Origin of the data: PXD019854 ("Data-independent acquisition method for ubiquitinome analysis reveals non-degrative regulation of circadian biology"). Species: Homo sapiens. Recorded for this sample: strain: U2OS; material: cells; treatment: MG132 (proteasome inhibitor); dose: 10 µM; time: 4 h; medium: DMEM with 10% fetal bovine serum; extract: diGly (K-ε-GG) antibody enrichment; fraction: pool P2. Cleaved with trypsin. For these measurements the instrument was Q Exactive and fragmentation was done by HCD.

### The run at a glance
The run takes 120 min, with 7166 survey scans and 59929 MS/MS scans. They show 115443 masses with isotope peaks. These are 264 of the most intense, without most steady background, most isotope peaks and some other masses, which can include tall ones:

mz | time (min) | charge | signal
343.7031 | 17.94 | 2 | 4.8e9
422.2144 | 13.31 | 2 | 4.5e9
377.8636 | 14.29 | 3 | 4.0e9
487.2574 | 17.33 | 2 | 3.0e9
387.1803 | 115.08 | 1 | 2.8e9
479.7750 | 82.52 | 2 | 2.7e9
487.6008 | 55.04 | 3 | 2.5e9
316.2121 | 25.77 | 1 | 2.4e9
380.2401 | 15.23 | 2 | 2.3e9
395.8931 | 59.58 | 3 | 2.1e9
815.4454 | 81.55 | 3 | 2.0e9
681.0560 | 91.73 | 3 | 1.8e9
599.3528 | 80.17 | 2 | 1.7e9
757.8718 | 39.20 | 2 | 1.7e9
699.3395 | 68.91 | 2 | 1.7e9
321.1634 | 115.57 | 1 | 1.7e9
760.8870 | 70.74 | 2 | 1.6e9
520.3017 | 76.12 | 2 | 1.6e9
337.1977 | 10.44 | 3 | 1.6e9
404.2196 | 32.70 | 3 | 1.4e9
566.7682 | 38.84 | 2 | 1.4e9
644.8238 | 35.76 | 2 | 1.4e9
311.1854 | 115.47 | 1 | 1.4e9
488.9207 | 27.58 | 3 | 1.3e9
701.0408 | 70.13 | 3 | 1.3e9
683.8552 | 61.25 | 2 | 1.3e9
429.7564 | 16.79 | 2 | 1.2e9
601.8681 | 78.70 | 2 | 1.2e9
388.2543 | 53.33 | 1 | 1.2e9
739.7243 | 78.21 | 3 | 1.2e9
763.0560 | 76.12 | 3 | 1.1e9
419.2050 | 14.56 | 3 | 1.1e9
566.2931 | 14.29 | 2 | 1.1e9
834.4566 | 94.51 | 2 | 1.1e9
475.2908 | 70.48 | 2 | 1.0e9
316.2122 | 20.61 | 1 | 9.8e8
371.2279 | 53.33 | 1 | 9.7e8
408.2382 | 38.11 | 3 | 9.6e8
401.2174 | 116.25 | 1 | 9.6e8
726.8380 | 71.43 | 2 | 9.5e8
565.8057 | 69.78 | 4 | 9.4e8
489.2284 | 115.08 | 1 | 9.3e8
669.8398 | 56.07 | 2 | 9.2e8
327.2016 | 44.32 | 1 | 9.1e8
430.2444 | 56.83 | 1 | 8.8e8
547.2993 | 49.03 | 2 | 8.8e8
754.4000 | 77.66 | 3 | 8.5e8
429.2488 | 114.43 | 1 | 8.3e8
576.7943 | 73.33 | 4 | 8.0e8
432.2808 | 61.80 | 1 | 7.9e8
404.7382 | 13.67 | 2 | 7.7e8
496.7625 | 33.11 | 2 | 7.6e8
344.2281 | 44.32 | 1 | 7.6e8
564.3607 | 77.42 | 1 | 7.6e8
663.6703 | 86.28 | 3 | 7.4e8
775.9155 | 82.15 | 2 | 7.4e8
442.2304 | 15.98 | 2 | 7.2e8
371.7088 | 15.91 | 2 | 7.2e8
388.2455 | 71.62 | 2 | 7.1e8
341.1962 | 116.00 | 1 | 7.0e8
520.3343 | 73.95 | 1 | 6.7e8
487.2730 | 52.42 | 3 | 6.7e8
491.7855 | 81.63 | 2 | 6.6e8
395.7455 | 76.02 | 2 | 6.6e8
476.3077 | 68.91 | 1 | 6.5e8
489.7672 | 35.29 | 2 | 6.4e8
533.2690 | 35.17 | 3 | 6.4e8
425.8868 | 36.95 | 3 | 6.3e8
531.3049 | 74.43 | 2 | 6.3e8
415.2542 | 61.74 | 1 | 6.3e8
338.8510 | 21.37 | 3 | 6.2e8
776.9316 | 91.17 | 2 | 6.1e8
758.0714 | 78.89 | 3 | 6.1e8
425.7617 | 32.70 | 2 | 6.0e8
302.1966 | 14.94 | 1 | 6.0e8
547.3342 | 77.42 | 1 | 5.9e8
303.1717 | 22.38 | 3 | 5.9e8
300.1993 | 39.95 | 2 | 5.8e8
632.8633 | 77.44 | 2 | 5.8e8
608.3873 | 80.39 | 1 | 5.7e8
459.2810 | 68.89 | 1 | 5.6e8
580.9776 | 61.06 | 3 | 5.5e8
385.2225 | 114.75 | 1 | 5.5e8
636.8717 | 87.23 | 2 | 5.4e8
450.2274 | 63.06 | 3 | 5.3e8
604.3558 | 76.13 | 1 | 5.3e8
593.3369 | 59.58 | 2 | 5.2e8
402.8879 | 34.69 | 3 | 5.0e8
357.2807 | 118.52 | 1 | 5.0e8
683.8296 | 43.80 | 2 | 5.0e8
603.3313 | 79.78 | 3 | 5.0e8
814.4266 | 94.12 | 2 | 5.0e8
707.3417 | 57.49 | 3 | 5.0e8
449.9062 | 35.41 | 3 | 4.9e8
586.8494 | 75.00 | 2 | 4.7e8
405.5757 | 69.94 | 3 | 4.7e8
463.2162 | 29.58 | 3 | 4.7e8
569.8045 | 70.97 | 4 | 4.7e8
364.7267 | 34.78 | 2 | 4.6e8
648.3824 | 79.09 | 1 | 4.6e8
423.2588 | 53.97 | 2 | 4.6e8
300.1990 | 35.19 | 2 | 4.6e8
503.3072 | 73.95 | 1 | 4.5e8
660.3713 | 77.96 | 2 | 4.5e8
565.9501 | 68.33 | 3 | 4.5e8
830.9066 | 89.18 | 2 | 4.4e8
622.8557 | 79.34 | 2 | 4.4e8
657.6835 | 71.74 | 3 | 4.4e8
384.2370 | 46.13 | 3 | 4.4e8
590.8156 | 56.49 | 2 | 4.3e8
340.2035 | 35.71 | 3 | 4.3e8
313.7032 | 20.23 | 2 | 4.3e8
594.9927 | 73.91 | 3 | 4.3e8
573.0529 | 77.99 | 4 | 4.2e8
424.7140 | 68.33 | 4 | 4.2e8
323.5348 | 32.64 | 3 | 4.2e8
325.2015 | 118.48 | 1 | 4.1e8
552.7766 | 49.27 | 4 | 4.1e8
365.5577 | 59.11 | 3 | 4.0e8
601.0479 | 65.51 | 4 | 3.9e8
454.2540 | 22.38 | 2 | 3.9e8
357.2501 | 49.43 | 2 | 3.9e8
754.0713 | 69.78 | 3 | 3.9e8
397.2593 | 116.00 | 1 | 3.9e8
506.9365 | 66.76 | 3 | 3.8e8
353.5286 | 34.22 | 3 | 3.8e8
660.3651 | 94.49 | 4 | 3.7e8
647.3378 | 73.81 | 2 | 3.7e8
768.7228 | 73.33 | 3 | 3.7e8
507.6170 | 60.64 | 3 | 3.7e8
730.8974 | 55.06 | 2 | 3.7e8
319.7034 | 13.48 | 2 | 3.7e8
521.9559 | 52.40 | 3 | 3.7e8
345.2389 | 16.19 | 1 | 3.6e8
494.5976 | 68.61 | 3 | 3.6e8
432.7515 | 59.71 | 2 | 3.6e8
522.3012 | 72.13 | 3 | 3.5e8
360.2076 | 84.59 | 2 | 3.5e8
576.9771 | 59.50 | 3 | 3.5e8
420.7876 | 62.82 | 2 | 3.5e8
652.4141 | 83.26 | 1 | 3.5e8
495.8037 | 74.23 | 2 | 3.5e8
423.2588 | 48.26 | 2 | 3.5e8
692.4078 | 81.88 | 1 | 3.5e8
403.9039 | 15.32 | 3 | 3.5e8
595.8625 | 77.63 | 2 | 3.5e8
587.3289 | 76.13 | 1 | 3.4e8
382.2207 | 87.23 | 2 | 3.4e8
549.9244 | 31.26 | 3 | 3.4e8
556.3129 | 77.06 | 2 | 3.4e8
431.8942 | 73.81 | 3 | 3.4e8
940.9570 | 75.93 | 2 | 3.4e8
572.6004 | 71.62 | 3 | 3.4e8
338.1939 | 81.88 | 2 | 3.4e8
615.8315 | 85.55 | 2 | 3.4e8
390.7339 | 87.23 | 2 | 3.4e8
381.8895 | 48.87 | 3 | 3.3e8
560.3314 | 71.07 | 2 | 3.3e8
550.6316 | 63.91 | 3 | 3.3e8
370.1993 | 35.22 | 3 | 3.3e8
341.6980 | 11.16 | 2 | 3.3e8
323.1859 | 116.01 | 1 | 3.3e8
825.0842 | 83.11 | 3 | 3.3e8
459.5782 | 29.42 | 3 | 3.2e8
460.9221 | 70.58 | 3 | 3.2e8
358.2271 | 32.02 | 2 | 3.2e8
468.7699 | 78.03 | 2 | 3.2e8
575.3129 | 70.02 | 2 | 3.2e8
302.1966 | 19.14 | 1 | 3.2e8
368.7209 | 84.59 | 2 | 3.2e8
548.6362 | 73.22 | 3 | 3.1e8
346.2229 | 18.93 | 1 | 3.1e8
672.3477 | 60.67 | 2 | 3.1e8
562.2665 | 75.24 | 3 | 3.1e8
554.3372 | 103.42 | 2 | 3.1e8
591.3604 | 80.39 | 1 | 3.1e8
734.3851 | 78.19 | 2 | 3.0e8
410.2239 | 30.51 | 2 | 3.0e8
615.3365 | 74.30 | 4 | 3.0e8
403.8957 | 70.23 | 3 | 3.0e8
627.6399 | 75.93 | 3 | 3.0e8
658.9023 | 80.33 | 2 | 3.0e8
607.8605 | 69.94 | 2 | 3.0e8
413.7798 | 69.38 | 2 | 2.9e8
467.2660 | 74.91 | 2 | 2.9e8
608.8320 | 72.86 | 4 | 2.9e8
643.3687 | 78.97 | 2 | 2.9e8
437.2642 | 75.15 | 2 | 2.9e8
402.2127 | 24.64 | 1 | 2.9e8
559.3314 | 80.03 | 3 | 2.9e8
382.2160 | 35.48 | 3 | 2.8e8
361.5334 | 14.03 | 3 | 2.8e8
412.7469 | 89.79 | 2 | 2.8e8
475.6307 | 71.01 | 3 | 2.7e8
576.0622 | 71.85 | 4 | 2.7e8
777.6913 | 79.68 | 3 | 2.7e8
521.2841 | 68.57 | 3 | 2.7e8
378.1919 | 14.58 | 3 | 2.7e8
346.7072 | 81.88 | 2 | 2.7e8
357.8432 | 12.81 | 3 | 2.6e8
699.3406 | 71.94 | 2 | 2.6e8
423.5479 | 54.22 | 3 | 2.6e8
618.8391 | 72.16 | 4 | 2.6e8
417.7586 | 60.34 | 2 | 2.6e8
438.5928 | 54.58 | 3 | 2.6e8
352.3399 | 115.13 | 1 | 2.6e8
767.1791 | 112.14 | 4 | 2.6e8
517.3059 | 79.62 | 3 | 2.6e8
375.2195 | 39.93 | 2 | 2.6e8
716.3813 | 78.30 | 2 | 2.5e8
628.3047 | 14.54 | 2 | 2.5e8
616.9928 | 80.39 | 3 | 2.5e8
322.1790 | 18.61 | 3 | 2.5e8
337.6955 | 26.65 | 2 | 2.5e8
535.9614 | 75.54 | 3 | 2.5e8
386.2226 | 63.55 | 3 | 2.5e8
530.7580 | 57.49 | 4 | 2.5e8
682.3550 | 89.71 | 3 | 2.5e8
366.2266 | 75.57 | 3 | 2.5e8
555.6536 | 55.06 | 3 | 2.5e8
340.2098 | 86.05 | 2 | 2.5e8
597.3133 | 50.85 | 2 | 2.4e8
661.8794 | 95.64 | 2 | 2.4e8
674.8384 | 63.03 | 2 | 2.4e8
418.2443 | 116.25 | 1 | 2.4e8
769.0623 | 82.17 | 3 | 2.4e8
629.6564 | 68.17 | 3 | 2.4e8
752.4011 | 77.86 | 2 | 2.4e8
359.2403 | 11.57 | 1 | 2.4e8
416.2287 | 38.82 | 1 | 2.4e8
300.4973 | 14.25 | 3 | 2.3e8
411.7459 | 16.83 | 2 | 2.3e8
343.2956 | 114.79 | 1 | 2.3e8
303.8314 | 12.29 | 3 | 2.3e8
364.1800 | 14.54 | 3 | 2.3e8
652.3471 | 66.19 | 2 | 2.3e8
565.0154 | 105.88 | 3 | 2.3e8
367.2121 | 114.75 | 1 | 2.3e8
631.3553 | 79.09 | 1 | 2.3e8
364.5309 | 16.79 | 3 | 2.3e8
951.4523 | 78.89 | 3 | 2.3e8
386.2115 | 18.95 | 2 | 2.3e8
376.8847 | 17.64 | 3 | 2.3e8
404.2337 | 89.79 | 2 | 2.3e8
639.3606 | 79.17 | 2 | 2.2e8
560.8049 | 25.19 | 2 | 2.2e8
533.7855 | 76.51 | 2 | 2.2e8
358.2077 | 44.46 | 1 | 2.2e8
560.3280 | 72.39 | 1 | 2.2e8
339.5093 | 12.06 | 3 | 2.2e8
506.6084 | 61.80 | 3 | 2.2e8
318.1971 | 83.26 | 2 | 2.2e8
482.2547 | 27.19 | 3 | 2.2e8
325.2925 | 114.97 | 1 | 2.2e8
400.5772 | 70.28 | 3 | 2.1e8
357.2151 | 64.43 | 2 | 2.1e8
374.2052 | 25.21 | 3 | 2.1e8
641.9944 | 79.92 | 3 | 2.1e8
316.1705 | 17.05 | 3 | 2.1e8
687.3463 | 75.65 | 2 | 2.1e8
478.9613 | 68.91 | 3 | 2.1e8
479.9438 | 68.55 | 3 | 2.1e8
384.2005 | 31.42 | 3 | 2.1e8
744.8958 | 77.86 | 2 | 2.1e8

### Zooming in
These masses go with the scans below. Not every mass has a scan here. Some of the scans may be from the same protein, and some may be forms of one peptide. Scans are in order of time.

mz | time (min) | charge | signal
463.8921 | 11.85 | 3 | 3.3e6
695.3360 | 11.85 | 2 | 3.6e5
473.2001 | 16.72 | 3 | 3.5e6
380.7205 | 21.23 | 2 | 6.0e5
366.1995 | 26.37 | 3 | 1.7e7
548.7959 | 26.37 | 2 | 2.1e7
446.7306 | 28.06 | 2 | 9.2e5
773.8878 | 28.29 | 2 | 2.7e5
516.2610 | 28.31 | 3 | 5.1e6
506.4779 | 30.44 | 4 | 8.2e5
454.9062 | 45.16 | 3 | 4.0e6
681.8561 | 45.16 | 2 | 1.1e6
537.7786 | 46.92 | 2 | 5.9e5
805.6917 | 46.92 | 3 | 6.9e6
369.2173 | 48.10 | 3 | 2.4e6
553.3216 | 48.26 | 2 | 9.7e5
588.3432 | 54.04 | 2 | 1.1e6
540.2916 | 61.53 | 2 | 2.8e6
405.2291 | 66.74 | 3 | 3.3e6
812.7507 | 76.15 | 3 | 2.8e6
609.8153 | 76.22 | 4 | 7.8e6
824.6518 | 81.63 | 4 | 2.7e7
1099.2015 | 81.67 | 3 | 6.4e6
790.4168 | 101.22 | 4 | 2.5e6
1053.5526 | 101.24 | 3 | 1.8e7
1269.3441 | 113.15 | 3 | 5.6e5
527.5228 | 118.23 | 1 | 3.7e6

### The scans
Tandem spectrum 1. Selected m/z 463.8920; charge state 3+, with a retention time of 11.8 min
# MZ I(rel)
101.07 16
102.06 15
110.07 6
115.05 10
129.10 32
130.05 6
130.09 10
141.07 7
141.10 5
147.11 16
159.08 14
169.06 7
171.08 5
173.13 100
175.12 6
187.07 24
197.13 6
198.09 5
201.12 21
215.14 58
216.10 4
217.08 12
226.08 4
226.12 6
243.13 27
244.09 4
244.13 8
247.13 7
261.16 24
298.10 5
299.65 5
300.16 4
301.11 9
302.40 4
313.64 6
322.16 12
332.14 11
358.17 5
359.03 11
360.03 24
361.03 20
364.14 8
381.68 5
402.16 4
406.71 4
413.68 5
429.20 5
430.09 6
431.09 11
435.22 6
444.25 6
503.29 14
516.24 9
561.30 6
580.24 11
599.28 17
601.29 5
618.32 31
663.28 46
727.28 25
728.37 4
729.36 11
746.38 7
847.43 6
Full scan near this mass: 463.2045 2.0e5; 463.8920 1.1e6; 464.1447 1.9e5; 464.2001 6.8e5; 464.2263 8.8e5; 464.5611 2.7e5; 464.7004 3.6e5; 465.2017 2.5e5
Matches:
1) LEGENTQDK[+114.0429]NK [very high]
From: Staphylococcal nuclease domain-containing protein 1 (SND1, Q7KZF4)
Fragment matches: 215.14 a2 | 129.10 y1-H2O | 618.32 y4 | 243.13 b2 | 261.16 y2 | 101.07 imm(Q) | 147.11 y1 | 102.06 imm(E) | 503.29 y3 | 729.36 y5-NH3 | 130.09 y1-NH3 | 301.11 GEN internal | 244.13 y2-NH3 | 746.38 y5 | 847.43 y6 | 429.20 b4 | 601.29 y4-NH3 | 728.37 y5-H2O | 402.16 GENT internal | 300.16 b3

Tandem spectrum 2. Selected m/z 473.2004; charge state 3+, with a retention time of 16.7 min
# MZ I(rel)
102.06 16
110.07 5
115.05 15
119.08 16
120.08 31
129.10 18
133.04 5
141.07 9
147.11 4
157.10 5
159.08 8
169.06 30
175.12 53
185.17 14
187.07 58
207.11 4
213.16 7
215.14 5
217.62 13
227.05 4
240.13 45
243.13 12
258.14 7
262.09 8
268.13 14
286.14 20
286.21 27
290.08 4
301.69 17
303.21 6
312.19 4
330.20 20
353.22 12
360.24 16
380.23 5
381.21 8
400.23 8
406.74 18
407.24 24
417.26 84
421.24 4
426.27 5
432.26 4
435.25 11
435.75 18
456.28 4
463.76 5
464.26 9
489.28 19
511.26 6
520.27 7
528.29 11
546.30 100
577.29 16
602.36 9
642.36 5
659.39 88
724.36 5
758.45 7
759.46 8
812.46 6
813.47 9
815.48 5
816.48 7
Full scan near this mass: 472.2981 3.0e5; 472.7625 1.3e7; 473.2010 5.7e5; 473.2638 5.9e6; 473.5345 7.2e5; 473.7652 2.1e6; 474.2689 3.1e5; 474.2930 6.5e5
Matches:
1) TC[+57.0215]EESSFC[+57.0215]K[+114.0429]R [very high]
From: Neutral alpha-glucosidase AB (GANAB, Q14697)
Fragment matches: 417.26 y2 | 175.12 y1 | 120.08 imm(F) | 577.29 y3 | 102.06 imm(E) | 262.09 b2 | 400.23 y2-NH3 | 133.04 imm(C(cam)) | 724.36 y4

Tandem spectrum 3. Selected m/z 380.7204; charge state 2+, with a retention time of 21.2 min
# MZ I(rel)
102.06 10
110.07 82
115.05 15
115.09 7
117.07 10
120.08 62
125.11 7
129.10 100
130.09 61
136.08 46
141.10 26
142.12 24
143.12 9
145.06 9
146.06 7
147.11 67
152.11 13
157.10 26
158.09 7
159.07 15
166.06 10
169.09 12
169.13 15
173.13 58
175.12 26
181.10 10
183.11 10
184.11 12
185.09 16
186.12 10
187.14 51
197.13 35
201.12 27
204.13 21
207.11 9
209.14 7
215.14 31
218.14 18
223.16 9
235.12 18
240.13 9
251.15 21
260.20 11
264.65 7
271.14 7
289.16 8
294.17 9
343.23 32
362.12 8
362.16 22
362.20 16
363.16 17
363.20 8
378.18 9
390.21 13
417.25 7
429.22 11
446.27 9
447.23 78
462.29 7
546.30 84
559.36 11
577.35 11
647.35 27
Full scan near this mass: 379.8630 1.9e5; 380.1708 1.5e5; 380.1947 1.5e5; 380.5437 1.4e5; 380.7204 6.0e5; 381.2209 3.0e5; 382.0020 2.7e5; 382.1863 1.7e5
Matches:
1) LTVGTGGR [very high]
From: LIM domain-containing protein ajuba (AJUBA, Q96IF1)
Fragment matches: 546.30 y6 | 447.23 y5 | 187.14 a2 | 197.13 b2-H2O | 215.14 b2 | 647.35 y7 | 175.12 y1 | 390.21 y4 | 429.22 y5-H2O | 289.16 y3 | 158.09 y1-NH3 | 264.65 y6-H2O(2+)

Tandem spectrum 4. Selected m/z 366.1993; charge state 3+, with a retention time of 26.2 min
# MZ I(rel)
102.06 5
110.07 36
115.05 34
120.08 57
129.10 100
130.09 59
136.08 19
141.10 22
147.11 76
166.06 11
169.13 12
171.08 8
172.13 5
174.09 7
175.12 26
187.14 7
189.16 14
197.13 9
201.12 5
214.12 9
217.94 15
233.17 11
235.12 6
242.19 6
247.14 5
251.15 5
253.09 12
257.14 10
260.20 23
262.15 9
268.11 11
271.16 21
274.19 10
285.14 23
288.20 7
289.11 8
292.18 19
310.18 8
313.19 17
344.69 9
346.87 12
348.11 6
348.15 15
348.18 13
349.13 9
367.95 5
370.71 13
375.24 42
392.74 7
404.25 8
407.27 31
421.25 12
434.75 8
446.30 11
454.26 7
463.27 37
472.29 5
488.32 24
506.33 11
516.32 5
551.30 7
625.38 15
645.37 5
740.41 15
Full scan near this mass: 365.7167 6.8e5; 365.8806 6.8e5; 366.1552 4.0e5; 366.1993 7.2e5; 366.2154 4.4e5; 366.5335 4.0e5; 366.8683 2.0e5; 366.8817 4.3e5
Matches:
1) NSM[+15.9949]K[+114.0429]VFLK [very high]
From: Semaphorin-4B (SEMA4B, Q9NPR2)
Fragment matches: 129.10 y1-H2O | 147.11 y1 | 130.09 y1-NH3 | 120.08 imm(F) | 407.27 y3 | 488.32 y4-H2O | 260.20 y2 | 506.33 y4 | 174.09 a2 | 242.19 y2-H2O

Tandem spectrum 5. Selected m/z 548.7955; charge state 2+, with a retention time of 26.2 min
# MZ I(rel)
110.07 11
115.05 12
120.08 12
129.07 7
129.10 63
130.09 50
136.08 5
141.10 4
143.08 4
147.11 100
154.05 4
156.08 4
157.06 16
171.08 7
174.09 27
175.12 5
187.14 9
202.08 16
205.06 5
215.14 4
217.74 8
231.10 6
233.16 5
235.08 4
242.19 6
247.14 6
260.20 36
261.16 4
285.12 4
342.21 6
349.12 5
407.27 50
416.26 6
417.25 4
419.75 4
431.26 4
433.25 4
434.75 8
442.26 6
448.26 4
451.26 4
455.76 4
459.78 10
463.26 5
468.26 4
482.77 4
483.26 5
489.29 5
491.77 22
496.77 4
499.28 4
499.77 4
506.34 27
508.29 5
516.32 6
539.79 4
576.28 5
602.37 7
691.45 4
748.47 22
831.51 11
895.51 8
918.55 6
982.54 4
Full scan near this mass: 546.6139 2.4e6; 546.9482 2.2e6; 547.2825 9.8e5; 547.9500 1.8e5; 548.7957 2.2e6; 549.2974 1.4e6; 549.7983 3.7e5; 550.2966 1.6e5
Same neutral mass as scan 4, in a different charge state and at about the same time. Recurring here: that scan's y1, y2, y3 and y4.
Matches:
1) NSM[+15.9949]K[+114.0429]VFLK [very high]
From: Semaphorin-4B (SEMA4B, Q9NPR2)
Fragment matches: 147.11 y1 | 129.10 y1-H2O | 130.09 y1-NH3 | 407.27 y3 | 260.20 y2 | 174.09 a2 | 506.34 y4 | 748.47 y5 | 491.77 y7(2+) | 202.08 b2 | 120.08 imm(F) | 831.51 y6-CH4SO | 459.78 y7-CH4SO(2+) | 895.51 y6 | 602.37 K[+114.0429]VFL internal | 247.14 VF internal | 416.26 y6-CH4SO(2+) | 242.19 y2-H2O | 342.21 K[+114.0429]V internal | 918.55 y7-CH4SO | 233.16 FL-CO internal | 349.12 b3 | 489.29 K[+114.0429]VF internal | 483.26 y7-NH3(2+) | 576.28 SM[+15.9949]K[+114.0429]V internal | 235.08 SM[+15.9949] internal | 261.16 FL internal | 982.54 y7 | 482.77 y7-H2O(2+) | 448.26 y6(2+) | 285.12 b3-CH4SO | 539.79 parent-H2O(2+)

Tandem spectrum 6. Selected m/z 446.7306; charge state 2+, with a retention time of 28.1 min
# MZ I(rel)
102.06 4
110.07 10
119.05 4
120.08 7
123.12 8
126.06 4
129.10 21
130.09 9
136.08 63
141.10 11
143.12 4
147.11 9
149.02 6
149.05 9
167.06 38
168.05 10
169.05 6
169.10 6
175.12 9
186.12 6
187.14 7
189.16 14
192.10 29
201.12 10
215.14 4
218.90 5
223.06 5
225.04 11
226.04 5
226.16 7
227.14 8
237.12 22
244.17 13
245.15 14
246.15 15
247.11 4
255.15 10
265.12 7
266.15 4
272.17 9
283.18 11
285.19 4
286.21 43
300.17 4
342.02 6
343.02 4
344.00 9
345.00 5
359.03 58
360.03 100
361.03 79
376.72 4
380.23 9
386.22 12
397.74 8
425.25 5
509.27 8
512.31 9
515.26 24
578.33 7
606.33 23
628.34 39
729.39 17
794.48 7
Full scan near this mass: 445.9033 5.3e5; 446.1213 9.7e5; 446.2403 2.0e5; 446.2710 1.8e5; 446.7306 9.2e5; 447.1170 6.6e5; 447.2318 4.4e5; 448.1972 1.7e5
Matches:
1) YTIENPR [very high]
From: Staphylococcal nuclease domain-containing protein 1 (SND1, Q7KZF4)
Fragment matches: 136.08 imm(Y) | 628.34 y5 | 515.26 y4 | 237.12 a2 | 729.39 y6 | 386.22 y3 | 255.15 y2-NH3 | 272.17 y2 | 175.12 y1 | 265.12 b2 | 247.11 b2-H2O | 102.06 imm(E)

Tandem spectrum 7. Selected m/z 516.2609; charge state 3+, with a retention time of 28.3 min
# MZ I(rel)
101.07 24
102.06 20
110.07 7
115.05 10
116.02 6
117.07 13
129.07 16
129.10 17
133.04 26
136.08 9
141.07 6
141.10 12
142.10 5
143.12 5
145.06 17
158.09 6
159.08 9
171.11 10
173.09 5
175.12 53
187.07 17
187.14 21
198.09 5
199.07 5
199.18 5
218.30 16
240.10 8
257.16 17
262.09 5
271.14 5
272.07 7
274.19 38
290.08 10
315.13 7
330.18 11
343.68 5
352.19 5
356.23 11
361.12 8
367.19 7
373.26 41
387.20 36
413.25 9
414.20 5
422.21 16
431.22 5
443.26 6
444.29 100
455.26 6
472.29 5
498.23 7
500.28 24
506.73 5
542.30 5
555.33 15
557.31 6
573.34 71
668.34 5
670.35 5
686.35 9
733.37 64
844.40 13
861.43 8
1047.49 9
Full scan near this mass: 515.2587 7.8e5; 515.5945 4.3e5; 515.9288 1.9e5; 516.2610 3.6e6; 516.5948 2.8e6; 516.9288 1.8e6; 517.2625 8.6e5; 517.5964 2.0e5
Matches:
1) SGK[+114.0429]LGEQC[+57.0215]EAVVR [very high]
From: Integrator complex subunit 7 (INTS7, Q9NVH2)
Fragment matches: 444.29 y4 | 573.34 y5 | 733.37 y6 | 175.12 y1 | 373.26 y3 | 274.19 y2 | 387.20 b3 | 133.04 imm(C(cam)) | 500.28 b4 | 101.07 imm(Q) | 102.06 imm(E) | 187.07 GE internal | 145.06 b2 | 257.16 y2-NH3 | 422.21 y7-H2O(2+) | 555.33 y5-H2O | 117.07 a2 | 844.40 y7-NH3 | 356.23 y3-NH3 | 290.08 C[+57.0215]E internal | 171.11 LG internal | 1047.49 y9 | 686.35 b6 | 159.08 GE-CO internal | 413.25 GK[+114.0429]L internal | 361.12 C[+57.0215]EA internal | 861.43 y7 | 272.07 C[+57.0215]E-H2O internal | 367.19 y6(2+) | 315.13 GEQ internal | 557.31 b5 | 158.09 y1-NH3 | 343.68 b6(2+) | 143.12 LG-CO internal | 542.30 K[+114.0429]LGE internal | 668.34 b6-H2O | 472.29 a4 | 431.22 y7(2+) | 262.09 C[+57.0215]E-CO internal

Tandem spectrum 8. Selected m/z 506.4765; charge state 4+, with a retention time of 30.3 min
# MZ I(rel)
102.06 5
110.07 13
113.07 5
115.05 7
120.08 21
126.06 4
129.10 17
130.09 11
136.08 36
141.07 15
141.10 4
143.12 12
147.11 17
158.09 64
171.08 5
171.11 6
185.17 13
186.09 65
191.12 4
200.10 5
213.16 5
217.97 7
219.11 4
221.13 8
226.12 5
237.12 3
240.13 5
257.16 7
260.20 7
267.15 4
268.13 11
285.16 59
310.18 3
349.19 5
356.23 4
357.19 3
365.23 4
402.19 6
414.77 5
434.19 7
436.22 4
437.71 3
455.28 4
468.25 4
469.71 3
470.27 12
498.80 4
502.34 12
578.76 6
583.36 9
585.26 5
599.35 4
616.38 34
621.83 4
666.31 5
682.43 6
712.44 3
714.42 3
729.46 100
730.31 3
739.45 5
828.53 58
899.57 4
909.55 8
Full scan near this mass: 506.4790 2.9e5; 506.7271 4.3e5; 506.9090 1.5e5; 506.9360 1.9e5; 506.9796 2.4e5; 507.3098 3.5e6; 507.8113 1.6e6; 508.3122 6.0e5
Matches:
1) ESSGK[+114.0429]YTFAAHM[+15.9949]DGTYK [high]
From: Transmembrane emp24 domain-containing protein 2 (TMED2, Q15363)
Fragment matches: 136.08 imm(Y) | 120.08 imm(F) | 147.11 y1 | 129.10 y1-H2O | 110.07 imm(H) | 130.09 y1-NH3 | 434.19 b7(2+) | 578.76 b10(2+) | 666.31 y6-CH4SO | 585.26 b5-H2O | 102.06 a1 | 468.25 y4 | 437.71 y8-CH4SO(2+) | 310.18 y2 | 469.71 y8(2+) | 730.31 y6

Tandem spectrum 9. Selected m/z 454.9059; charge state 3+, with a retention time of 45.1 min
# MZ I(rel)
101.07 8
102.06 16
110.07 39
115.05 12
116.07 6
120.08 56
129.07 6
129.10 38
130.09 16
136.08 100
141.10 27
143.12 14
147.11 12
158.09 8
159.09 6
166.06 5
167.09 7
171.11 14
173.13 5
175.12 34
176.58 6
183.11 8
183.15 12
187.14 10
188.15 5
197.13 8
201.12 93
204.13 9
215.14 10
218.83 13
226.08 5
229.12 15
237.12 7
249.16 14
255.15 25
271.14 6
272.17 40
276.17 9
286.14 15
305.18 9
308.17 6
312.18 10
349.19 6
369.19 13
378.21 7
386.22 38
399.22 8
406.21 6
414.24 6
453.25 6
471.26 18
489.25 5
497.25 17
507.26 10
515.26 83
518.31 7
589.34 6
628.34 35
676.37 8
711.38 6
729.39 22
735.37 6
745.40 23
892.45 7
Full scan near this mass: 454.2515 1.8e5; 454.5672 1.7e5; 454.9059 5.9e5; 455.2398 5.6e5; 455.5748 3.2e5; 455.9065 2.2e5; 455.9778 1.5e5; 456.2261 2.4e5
Relative to scan 6, the neutral mass is about 470.25 Da heavier. Recurring here: scan 6's y1, y2, y3, y4, y5 and y6. Moved by the same mass: that scan's b2 to 735.37 (b5 here).
Matches:
1) DLK[+114.0429]YTIENPR [very high]
From: Staphylococcal nuclease domain-containing protein 1 (SND1, Q7KZF4)
Fragment matches: 136.08 imm(Y) | 201.12 a2 | 515.26 y4 | 272.17 y2 | 386.22 y3 | 628.34 y5 | 175.12 y1 | 255.15 y2-NH3 | 729.39 y6 | 471.26 b3 | 497.25 y4-H2O | 102.06 imm(E) | 229.12 b2 | 369.19 y3-NH3 | 507.26 K[+114.0429]YT internal | 187.14 TI-CO internal | 215.14 TI internal | 197.13 TI-H2O internal | 158.09 y1-NH3 | 892.45 y7 | 378.21 K[+114.0429]Y-CO internal | 453.25 b3-H2O | 735.37 b5 | 406.21 K[+114.0429]Y internal | 711.38 y6-H2O | 489.25 b7(2+)

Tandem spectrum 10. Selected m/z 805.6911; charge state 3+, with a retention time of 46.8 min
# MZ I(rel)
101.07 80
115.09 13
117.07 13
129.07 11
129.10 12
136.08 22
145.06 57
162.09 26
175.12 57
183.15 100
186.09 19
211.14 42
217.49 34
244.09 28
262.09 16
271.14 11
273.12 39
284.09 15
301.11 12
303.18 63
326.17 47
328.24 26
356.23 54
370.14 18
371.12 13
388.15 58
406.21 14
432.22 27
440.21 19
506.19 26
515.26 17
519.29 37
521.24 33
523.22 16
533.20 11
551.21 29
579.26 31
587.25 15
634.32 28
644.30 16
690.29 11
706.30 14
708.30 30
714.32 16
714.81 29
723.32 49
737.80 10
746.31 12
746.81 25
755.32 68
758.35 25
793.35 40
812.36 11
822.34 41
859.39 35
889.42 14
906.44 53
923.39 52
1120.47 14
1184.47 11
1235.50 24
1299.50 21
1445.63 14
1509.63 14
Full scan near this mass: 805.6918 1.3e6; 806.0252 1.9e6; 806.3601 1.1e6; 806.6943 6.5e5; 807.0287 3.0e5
Matches:
1) SGQDYK[+114.0429]IPIDNM[+15.9949]TNEM[+15.9949]EQR [very high]
From: Integrator complex subunit 7 (INTS7, Q9NVH2)
Fragment matches: 183.15 IP-CO internal | 101.07 imm(Q) | 755.32 y12(2+) | 303.18 y2 | 388.15 b4 | 175.12 y1 | 145.06 b2 | 356.23 K[+114.0429]I internal | 906.44 b7 | 923.39 y7 | 723.32 y12-CH4SO(2+) | 326.17 PID internal | 211.14 IP internal | 822.34 y6 | 793.35 b6 | 273.12 b3 | 519.29 YK[+114.0429]I internal | 859.39 y7-CH4SO | 521.24 DYK[+114.0429] internal | 579.26 y4 | 708.30 y5 | 551.21 b5 | 634.32 DYK[+114.0429]I internal | 244.09 QD internal | 432.22 y3 | 328.24 K[+114.0429]I-CO internal | 746.81 y12-NH3(2+) | 758.35 y6-CH4SO | 1235.50 y10-CH4SO | 136.08 imm(Y) | 1299.50 y10 | 186.09 GQ internal | 440.21 PIDN internal | 370.14 b4-H2O | 515.26 y4-CH4SO | 523.22 a5 | 644.30 y5-CH4SO | 262.09 NM[+15.9949] internal | 587.25 PIDNM[+15.9949] internal | 406.21 YK[+114.0429] internal | 1445.63 y12-CH4SO | 1509.63 y12 | 1120.47 y9-CH4SO | 117.07 a2 | 371.12 b4-NH3 | 746.31 y12-H2O(2+) | 301.11 GQD internal | 1184.47 y9 | 533.20 b5-H2O | 690.29 y5-H2O

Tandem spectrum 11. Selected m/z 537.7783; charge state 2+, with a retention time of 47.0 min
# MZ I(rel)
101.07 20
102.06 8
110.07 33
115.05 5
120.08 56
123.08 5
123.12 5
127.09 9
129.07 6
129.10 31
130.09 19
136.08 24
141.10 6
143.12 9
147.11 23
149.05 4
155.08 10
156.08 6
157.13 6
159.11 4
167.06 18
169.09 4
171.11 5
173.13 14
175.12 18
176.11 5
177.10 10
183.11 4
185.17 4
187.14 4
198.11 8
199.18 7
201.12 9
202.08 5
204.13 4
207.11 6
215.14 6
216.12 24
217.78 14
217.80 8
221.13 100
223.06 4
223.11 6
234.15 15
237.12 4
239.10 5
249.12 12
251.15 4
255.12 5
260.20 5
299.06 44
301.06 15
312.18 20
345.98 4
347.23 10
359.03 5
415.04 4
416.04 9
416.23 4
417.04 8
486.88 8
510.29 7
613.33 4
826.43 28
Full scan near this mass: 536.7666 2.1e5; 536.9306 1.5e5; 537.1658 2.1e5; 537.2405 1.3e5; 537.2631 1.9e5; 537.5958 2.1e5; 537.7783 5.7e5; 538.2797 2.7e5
Matches:
1) TFSTQYSLK [very high]
From: Metal regulatory transcription factor 1 (MTF1, Q14872)
Fragment matches: 221.13 a2 | 120.08 imm(F) | 129.10 y1-H2O | 826.43 y7 | 136.08 imm(Y) | 147.11 y1 | 101.07 imm(Q) | 130.09 y1-NH3 | 249.12 b2 | 347.23 y3 | 510.29 y4 | 260.20 y2

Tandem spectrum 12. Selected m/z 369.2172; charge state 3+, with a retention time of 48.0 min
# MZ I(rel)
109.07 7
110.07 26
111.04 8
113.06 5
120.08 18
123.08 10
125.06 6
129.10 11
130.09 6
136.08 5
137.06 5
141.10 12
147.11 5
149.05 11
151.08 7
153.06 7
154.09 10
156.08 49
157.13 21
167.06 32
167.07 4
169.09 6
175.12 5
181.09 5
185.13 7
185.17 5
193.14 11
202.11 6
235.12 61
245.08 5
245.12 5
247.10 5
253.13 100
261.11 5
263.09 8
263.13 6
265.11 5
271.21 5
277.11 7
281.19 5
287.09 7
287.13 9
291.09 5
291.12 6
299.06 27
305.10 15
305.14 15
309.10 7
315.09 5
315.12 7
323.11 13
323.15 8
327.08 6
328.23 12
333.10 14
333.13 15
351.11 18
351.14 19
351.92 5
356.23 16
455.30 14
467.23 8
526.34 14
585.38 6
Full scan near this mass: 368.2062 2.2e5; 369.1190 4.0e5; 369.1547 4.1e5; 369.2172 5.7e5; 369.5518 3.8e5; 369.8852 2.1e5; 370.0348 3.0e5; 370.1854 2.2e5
Matches:
1) K[+114.0429]LVAIVDPH [very high]
From: Neutral alpha-glucosidase AB (GANAB, Q14697)
Fragment matches: 253.13 y2 | 235.12 y2-H2O | 156.08 y1 | 110.07 imm(H) | 356.23 b2 | 455.30 b3 | 526.34 b4 | 328.23 a2 | 467.23 y4

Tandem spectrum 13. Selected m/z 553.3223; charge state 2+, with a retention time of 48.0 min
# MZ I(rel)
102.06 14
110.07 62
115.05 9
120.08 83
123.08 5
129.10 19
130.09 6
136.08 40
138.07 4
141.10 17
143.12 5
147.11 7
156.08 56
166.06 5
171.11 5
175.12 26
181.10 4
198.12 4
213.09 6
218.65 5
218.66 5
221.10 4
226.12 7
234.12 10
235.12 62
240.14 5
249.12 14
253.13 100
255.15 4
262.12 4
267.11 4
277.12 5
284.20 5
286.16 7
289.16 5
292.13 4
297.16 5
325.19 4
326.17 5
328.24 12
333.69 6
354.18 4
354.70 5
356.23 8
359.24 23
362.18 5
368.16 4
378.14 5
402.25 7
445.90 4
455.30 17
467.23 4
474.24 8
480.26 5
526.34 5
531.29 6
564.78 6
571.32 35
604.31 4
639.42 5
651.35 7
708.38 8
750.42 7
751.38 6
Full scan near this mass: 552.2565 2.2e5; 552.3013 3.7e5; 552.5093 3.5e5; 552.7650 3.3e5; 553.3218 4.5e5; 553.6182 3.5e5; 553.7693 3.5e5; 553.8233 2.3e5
The same neutral mass as scan 12, at another charge and at about the same time. Shared peaks include scan 12's b2, b3, b4, y1, y2 and y4.
Matches:
1) K[+114.0429]LVAIVDPH [very high]
From: Neutral alpha-glucosidase AB (GANAB, Q14697)
Fragment matches: 253.13 y2 | 110.07 imm(H) | 235.12 y2-H2O | 156.08 y1 | 455.30 b3 | 328.24 a2 | 356.23 b2 | 750.42 y7 | 651.35 y6 | 639.42 b5 | 526.34 b4 | 284.20 LVA internal | 467.23 y4 | 368.16 y3 | 138.07 y1-H2O

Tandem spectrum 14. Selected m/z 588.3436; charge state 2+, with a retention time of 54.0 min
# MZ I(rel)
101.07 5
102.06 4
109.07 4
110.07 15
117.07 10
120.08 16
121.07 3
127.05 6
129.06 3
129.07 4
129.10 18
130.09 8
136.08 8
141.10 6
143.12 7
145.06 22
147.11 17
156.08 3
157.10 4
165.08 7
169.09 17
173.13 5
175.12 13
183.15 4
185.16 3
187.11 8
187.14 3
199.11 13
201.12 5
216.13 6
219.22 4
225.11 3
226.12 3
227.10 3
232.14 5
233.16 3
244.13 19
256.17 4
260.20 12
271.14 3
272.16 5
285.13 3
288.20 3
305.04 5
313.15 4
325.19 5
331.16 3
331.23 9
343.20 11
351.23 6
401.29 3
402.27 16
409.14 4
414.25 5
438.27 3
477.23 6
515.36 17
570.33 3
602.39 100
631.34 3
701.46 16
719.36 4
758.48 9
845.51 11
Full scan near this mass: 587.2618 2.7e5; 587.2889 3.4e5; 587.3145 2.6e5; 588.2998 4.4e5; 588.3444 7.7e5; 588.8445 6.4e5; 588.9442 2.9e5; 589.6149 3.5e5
Matches: unidentified

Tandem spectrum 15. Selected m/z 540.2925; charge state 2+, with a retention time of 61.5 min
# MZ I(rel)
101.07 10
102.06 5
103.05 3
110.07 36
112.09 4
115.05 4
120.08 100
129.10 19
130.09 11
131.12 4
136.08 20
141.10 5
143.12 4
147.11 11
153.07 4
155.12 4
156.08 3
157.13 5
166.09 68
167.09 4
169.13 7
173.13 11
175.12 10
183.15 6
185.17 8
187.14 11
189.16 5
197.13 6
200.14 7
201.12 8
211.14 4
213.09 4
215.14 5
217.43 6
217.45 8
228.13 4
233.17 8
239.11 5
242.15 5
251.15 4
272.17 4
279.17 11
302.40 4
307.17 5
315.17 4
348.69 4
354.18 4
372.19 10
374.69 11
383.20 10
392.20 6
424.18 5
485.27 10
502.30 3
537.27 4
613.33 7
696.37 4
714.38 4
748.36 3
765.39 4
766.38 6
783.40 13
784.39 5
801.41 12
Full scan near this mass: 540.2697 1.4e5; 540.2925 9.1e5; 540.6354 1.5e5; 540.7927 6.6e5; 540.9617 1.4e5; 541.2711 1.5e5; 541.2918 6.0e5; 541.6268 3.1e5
Matches:
1) K[+114.0429]ELQTSIF [very high]
From: ER membrane protein complex subunit 3 (EMC3, Q9P0I2)
Fragment matches: 120.08 imm(F) | 166.09 y1 | 783.40 b6-H2O | 801.41 b6 | 173.13 SI-CO internal | 279.17 y2 | 101.07 imm(Q) | 485.27 b3 | 372.19 b2 | 201.12 SI internal | 613.33 b4 | 392.20 b6-H2O(2+) | 102.06 imm(E) | 242.15 LQ internal | 307.17 b4(2+) | 784.39 b6-NH3 | 714.38 b5 | 354.18 b2-H2O | 167.09 y1 isotope | 348.69 b5-H2O(2+) | 696.37 b5-H2O

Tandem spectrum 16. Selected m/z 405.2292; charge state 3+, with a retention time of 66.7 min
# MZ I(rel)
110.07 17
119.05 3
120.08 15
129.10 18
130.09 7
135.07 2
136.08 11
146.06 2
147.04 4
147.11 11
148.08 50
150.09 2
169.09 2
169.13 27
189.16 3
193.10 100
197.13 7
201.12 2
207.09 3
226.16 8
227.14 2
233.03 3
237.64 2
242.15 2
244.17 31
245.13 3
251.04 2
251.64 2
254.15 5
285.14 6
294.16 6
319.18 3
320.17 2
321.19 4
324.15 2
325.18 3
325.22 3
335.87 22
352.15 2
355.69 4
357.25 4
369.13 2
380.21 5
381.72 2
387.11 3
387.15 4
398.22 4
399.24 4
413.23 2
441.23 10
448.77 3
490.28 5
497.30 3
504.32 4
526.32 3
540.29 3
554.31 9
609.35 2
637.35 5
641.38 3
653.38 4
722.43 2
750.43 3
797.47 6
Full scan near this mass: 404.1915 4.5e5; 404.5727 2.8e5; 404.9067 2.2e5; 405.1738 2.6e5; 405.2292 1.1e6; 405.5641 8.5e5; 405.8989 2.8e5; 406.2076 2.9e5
Matches:
1) ETRHSVFIPK [moderate]
From: Coiled-coil domain-containing protein 141 (CCDC141, Q6ZP82), if the peptide is right
Fragment matches: 244.17 y2 | 129.10 y1-H2O | 110.07 imm(H) | 120.08 imm(F) | 147.11 y1 | 226.16 y2-H2O | 130.09 y1-NH3 | 357.25 y3 | 355.69 b6(2+) | 504.32 y4 | 227.14 y2-NH3

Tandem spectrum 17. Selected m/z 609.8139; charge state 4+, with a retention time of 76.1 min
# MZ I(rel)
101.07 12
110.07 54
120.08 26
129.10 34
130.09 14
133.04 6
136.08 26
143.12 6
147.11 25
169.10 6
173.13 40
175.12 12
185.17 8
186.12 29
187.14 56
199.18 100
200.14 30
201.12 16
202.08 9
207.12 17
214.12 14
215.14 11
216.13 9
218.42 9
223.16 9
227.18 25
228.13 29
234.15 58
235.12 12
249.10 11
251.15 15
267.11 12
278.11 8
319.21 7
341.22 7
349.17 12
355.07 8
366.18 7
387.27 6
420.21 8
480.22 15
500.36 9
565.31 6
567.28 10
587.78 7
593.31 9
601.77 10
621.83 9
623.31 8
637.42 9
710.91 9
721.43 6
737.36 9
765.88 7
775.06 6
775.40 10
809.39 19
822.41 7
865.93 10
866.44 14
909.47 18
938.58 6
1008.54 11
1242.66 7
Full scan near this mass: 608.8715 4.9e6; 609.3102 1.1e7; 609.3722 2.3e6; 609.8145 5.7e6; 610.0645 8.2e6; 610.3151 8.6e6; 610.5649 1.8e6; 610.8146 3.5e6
Matches:
1) LLNVEHLSAGC[+57.0215]PHVTLQFADSK [very high]
From: Staphylococcal nuclease domain-containing protein 1 (SND1, Q7KZF4)
Fragment matches: 199.18 a2 | 234.15 y2 | 187.14 TL-CO internal | 110.07 imm(H) | 173.13 LS-CO internal | 129.10 y1-H2O | 200.14 LN-CO internal | 186.12 NV-CO internal | 228.13 LN internal | 120.08 imm(F) | 227.18 b2 | 147.11 y1 | 809.39 y15(2+) | 909.47 y8 | 207.12 PH-CO internal | 201.12 LS internal | 251.15 HL internal | 480.22 NVEH internal | 866.44 y16(2+) isotope | 130.09 y1-NH3 | 214.12 NV internal | 349.17 y3 | 235.12 PH internal | 267.11 EH internal | 101.07 imm(Q) | 215.14 TL internal | 249.10 EH-H2O internal | 1008.54 y9 | 567.28 y5 | 775.40 y21(3+) isotope | 865.93 y16(2+) | 216.13 y2-H2O | 223.16 HL-CO internal | 737.36 y20(3+) | 621.83 y11(2+) | 623.31 y17(3+) | 420.21 y4 | 341.22 b3 | 1242.66 y11 | 366.18 VEH internal | 765.88 y14(2+) | 775.06 y21(3+) | 133.04 imm(C(cam))

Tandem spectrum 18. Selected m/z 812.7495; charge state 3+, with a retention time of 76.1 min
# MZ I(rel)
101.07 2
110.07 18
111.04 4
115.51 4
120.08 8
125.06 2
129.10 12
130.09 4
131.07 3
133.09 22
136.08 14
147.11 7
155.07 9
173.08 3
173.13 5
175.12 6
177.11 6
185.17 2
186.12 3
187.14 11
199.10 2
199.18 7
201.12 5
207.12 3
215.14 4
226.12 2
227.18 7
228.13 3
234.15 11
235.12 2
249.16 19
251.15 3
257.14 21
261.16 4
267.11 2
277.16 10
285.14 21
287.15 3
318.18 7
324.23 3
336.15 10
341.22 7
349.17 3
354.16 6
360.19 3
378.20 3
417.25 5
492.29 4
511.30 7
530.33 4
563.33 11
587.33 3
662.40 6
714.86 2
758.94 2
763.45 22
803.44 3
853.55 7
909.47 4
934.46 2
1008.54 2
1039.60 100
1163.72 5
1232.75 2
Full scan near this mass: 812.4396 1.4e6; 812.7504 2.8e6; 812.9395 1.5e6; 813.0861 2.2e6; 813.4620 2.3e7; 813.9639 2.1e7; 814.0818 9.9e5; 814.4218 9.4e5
Same neutral mass as scan 17, at another charge and at about the same time. Shared peaks include scan 17's b2, b3, y1, y2, y3, y8 and y9.
Matches:
1) LLNVEHLSAGC[+57.0215]PHVTLQFADSK [high]
From: Staphylococcal nuclease domain-containing protein 1 (SND1, Q7KZF4)
Fragment matches: 110.07 imm(H) | 129.10 y1-H2O | 234.15 y2 | 120.08 imm(F) | 199.18 a2 | 147.11 y1 | 341.22 b3 | 227.18 b2 | 909.47 y8 | 130.09 y1-NH3 | 349.17 y3 | 714.86 b13(2+) | 101.07 imm(Q) | 1008.54 y9 | 934.46 y17(2+)

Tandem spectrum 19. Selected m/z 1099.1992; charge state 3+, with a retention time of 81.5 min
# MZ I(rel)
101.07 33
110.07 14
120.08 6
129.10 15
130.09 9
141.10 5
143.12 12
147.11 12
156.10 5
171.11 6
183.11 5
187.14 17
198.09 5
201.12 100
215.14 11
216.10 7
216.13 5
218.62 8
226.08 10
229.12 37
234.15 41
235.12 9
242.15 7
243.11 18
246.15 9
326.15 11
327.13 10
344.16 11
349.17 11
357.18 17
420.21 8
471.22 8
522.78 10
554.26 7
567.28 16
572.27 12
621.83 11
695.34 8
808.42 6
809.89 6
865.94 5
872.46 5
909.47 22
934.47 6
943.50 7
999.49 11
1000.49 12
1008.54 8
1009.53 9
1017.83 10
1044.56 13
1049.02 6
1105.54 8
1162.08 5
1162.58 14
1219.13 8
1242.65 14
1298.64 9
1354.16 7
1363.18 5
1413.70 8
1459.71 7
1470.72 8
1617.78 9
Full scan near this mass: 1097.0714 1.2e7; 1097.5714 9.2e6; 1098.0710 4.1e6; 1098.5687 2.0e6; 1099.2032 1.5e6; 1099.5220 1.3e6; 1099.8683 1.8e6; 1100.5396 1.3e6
Against scan 18, this peptide measures about 859.35 Da heavier. The peaks in common include that scan's y1, y2, y3, y8, y9 and y17(2+).
Matches:
1) DIQNTQC[+57.0215]LLNVEHLSAGC[+57.0215]PHVTLQFADSK [very high]
From: Staphylococcal nuclease domain-containing protein 1 (SND1, Q7KZF4)
Fragment matches: 201.12 a2 | 234.15 y2 | 229.12 b2 | 101.07 imm(Q) | 909.47 y8 | 243.11 QN internal | 357.18 b3 | 187.14 TL-CO internal | 567.28 y5 | 129.10 y1-H2O | 110.07 imm(H) | 1242.65 y11 | 1162.58 y21(2+) isotope | 147.11 y1 | 572.27 b5 | 349.17 y3 | 215.14 TL internal | 326.15 QNT-H2O internal | 344.16 QNT internal | 621.83 y11(2+) | 235.12 PH internal | 1298.64 y23(2+) | 130.09 y1-NH3 | 1617.78 y15 | 1105.54 y20(2+) | 1008.54 y9 | 420.21 y4 | 695.34 y6 | 471.22 b4 | 554.26 b5-H2O | 216.10 NT internal | 1459.71 y13 | 1354.16 y24-NH3(2+) | 242.15 IQ internal | 120.08 imm(F) | 934.47 y17(2+) | 808.42 y7 | 865.94 y16(2+) | 1162.08 y21(2+) | 198.09 NT-H2O internal | 216.13 y2-H2O

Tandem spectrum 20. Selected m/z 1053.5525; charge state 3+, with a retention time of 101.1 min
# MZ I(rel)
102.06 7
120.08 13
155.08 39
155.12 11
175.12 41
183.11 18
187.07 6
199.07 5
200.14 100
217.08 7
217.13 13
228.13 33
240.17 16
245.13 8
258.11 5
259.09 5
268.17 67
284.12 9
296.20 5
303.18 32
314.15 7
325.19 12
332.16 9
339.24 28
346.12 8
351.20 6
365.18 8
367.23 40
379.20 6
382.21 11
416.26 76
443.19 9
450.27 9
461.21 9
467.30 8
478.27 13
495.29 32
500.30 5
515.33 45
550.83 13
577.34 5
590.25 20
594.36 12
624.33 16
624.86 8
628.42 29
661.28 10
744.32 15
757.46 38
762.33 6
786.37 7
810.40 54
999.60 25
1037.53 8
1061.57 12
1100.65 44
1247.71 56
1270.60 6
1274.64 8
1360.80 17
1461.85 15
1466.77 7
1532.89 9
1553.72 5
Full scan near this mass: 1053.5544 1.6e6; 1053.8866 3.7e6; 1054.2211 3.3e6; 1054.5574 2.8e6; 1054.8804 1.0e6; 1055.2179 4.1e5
Matches:
1) NLPGLVQEGEPFSEEATLFTK[+114.0429]ELVLQR [very high]
From: Staphylococcal nuclease domain-containing protein 1 (SND1, Q7KZF4)
Fragment matches: 200.14 a2 | 416.26 y3 | 268.17 LPG internal | 1247.71 y9 | 515.33 y4 | 1100.65 y8 | 175.12 y1 | 367.23 PGLV internal | 155.08 PG internal | 757.46 y6 | 228.13 b2 | 495.29 b5 | 303.18 y2 | 628.42 y5 | 999.60 y7 | 590.25 PFSEE internal | 1360.80 y10 | 624.33 PGLVQE internal | 1461.85 y11 | 478.27 b5-NH3 | 120.08 imm(F) | 550.83 y8(2+) | 217.13 PF-CO internal | 325.19 b3 | 594.36 b6 | 1061.57 y17(2+) | 382.21 b4 | 661.28 PFSEEA internal | 1532.89 y12 | 461.21 EPFS internal | 284.12 GEP internal | 332.16 PFS internal | 1274.64 y21-NH3(2+) | 346.12 SEE internal | 365.18 b4-NH3 | 467.30 a5 | 1037.53 b10 | 245.13 PF internal | 217.08 SE internal | 102.06 imm(E) | 314.15 PFS-H2O internal | 187.07 EG internal | 500.30 y7(2+) | 199.07 SE-H2O internal | 259.09 EE internal | 258.11 QE internal | 577.34 b6-NH3

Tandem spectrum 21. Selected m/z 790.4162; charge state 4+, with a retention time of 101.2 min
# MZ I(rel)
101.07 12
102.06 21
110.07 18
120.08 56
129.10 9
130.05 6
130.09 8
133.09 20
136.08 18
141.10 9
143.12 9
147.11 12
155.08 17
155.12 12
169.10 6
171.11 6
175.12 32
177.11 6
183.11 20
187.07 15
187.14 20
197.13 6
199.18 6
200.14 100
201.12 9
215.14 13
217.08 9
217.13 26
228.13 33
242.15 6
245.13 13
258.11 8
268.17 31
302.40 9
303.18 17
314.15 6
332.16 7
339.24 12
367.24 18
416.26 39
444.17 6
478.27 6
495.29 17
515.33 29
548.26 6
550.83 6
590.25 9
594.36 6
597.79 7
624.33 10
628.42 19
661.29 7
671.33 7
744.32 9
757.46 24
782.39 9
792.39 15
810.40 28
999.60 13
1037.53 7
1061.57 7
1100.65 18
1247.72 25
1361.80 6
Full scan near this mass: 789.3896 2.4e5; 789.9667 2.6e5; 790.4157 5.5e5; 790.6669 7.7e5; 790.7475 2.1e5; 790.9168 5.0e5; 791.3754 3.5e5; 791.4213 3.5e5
Same neutral mass as scan 20, in a different charge state and at about the same time. Recurring here: that scan's y4, y5, y6, y7, y8, y8(2+), y9 and y17(2+).
Matches:
1) NLPGLVQEGEPFSEEATLFTK[+114.0429]ELVLQR [very high]
From: Staphylococcal nuclease domain-containing protein 1 (SND1, Q7KZF4)
Fragment matches: 200.14 a2 | 120.08 imm(F) | 416.26 y3 | 228.13 b2 | 175.12 y1 | 268.17 LPG internal | 515.33 y4 | 217.13 PF-CO internal | 1247.72 y9 | 757.46 y6 | 102.06 imm(E) | 187.14 TL-CO internal | 628.42 y5 | 1100.65 y8 | 367.24 PGLV internal | 155.08 PG internal | 495.29 b5 | 303.18 y2 | 187.07 EG internal | 215.14 TL internal | 999.60 y7 | 245.13 PF internal | 101.07 imm(Q) | 624.33 PGLVQE internal | 590.25 PFSEE internal | 217.08 SE internal | 143.12 GL-CO internal | 258.11 QE internal | 1037.53 b10 | 661.29 PFSEEA internal | 1061.57 y17(2+) | 332.16 PFS internal | 444.17 QEGE internal | 197.13 TL-H2O internal | 594.36 b6 | 314.15 PFS-H2O internal | 550.83 y8(2+) | 171.11 GL internal | 242.15 LQ internal | 478.27 b5-NH3

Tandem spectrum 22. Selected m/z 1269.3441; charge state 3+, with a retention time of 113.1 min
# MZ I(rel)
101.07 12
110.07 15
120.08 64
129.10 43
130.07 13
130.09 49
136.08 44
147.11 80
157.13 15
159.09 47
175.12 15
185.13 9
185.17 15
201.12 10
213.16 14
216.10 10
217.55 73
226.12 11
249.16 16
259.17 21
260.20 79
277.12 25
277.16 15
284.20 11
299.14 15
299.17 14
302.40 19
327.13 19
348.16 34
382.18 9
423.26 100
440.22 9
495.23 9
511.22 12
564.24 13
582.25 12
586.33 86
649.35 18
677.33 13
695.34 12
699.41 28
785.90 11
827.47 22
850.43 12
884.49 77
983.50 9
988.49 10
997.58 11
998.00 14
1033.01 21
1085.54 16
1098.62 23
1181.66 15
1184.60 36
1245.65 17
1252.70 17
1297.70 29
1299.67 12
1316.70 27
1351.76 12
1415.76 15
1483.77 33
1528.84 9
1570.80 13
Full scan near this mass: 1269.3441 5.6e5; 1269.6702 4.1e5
Matches:
1) AINDNTNSRVVLWSFFEALVLVAM[+15.9949]TLGQIYYLK as its M+1 isotope [very high]
From: Transmembrane emp24 domain-containing protein 2 (TMED2, Q15363)
Fragment matches: 423.26 y3 | 586.33 y4 | 147.11 y1 | 260.20 y2 | 884.49 y7 | 120.08 imm(F) | 130.09 y1-NH3 | 159.09 imm(W) | 136.08 imm(Y) | 129.10 y1-H2O | 1184.60 b11 | 348.16 FEA internal | 1483.77 b13 | 1297.70 b12 | 699.41 y5 | 1316.70 y11 | 277.12 FE internal | 1098.62 y9 | 827.47 y6 | 1033.01 b18(2+) | 327.13 YY internal | 649.35 b12(2+) | 1245.65 y10 | 1252.70 y11-CH4SO | 249.16 IY-CO internal | 1085.54 b10 | 185.17 VL-CO internal | 299.14 YY-CO internal | 1415.76 y12 | 1181.66 y10-CH4SO | 277.16 IY internal | 157.13 a2 | 299.17 b3 | 213.16 VL internal | 1570.80 b14 | 101.07 imm(Q) | 1351.76 y12-CH4SO | 1299.67 y11-NH3 | 850.43 b15-H2O(2+) | 511.22 b5-NH3 | 284.20 ALV internal | 997.58 y8 | 785.90 b14(2+) | 216.10 NT internal | 988.49 b17-H2O(2+) | 382.18 SFF internal | 185.13 b2 | 1528.84 y13 | 495.23 FFEA internal | 440.22 IYY internal

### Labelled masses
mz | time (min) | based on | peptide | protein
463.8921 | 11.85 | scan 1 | LEGENTQDK[+114.0429]NK | SND1
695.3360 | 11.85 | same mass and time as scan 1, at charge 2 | LEGENTQDK[+114.0429]NK | SND1
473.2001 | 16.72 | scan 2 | TC[+57.0215]EESSFC[+57.0215]K[+114.0429]R | GANAB
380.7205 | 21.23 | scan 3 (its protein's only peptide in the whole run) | LTVGTGGR | AJUBA (rests on one peptide)
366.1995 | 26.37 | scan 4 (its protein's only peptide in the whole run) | NSM[+15.9949]K[+114.0429]VFLK | SEMA4B (rests on one peptide)
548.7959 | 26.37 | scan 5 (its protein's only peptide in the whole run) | NSM[+15.9949]K[+114.0429]VFLK | SEMA4B (rests on one peptide)
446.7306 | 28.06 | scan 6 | YTIENPR | SND1
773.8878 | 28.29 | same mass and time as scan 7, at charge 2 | SGK[+114.0429]LGEQC[+57.0215]EAVVR | INTS7
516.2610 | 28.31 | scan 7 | SGK[+114.0429]LGEQC[+57.0215]EAVVR | INTS7
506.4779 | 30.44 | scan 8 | ESSGK[+114.0429]YTFAAHM[+15.9949]DGTYK | TMED2
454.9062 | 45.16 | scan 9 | DLK[+114.0429]YTIENPR | SND1
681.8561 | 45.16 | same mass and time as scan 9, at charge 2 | DLK[+114.0429]YTIENPR | SND1
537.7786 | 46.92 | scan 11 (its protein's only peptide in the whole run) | TFSTQYSLK | MTF1 (rests on one peptide)
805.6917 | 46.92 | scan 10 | SGQDYK[+114.0429]IPIDNM[+15.9949]TNEM[+15.9949]EQR | INTS7
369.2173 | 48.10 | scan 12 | K[+114.0429]LVAIVDPH | GANAB
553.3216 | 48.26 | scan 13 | K[+114.0429]LVAIVDPH | GANAB
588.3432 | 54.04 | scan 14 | unassigned | -
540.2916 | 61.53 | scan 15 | K[+114.0429]ELQTSIF | EMC3
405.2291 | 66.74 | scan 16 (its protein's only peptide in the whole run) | ETRHSVFIPK (uncertain) | CCDC141, if the peptide is right (rests on one peptide)
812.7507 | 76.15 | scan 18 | LLNVEHLSAGC[+57.0215]PHVTLQFADSK | SND1
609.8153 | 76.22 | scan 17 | LLNVEHLSAGC[+57.0215]PHVTLQFADSK | SND1
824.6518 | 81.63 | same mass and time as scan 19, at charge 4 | DIQNTQC[+57.0215]LLNVEHLSAGC[+57.0215]PHVTLQFADSK | SND1
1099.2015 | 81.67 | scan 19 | DIQNTQC[+57.0215]LLNVEHLSAGC[+57.0215]PHVTLQFADSK | SND1
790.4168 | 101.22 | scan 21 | NLPGLVQEGEPFSEEATLFTK[+114.0429]ELVLQR | SND1
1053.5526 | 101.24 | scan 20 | NLPGLVQEGEPFSEEATLFTK[+114.0429]ELVLQR | SND1
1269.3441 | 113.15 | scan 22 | AINDNTNSRVVLWSFFEALVLVAM[+15.9949]TLGQIYYLK as its M+1 isotope | TMED2
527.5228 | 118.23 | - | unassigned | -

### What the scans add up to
- Scans 1, 6, 9, 17, 18, 19, 20 and 21: 6 peptides of Staphylococcal nuclease domain-containing protein 1 (SND1, Q7KZF4). These scans cover residues 175-184, 378-388, 566-592 and 820-848 of its 910 residues.
- Scans 2, 12 and 13: 2 peptides of Neutral alpha-glucosidase AB (GANAB, Q14697). These scans cover residues 40-49 and 462-470 of its 944 residues.
- Scans 7 and 10: 2 peptides of Integrator complex subunit 7 (INTS7, Q9NVH2). These scans cover residues 35-47 and 862-880 of its 962 residues.
- Scans 8 and 22: 2 peptides of Transmembrane emp24 domain-containing protein 2 (TMED2, Q15363). These scans cover residues 75-91 and 160-192 of its 201 residues.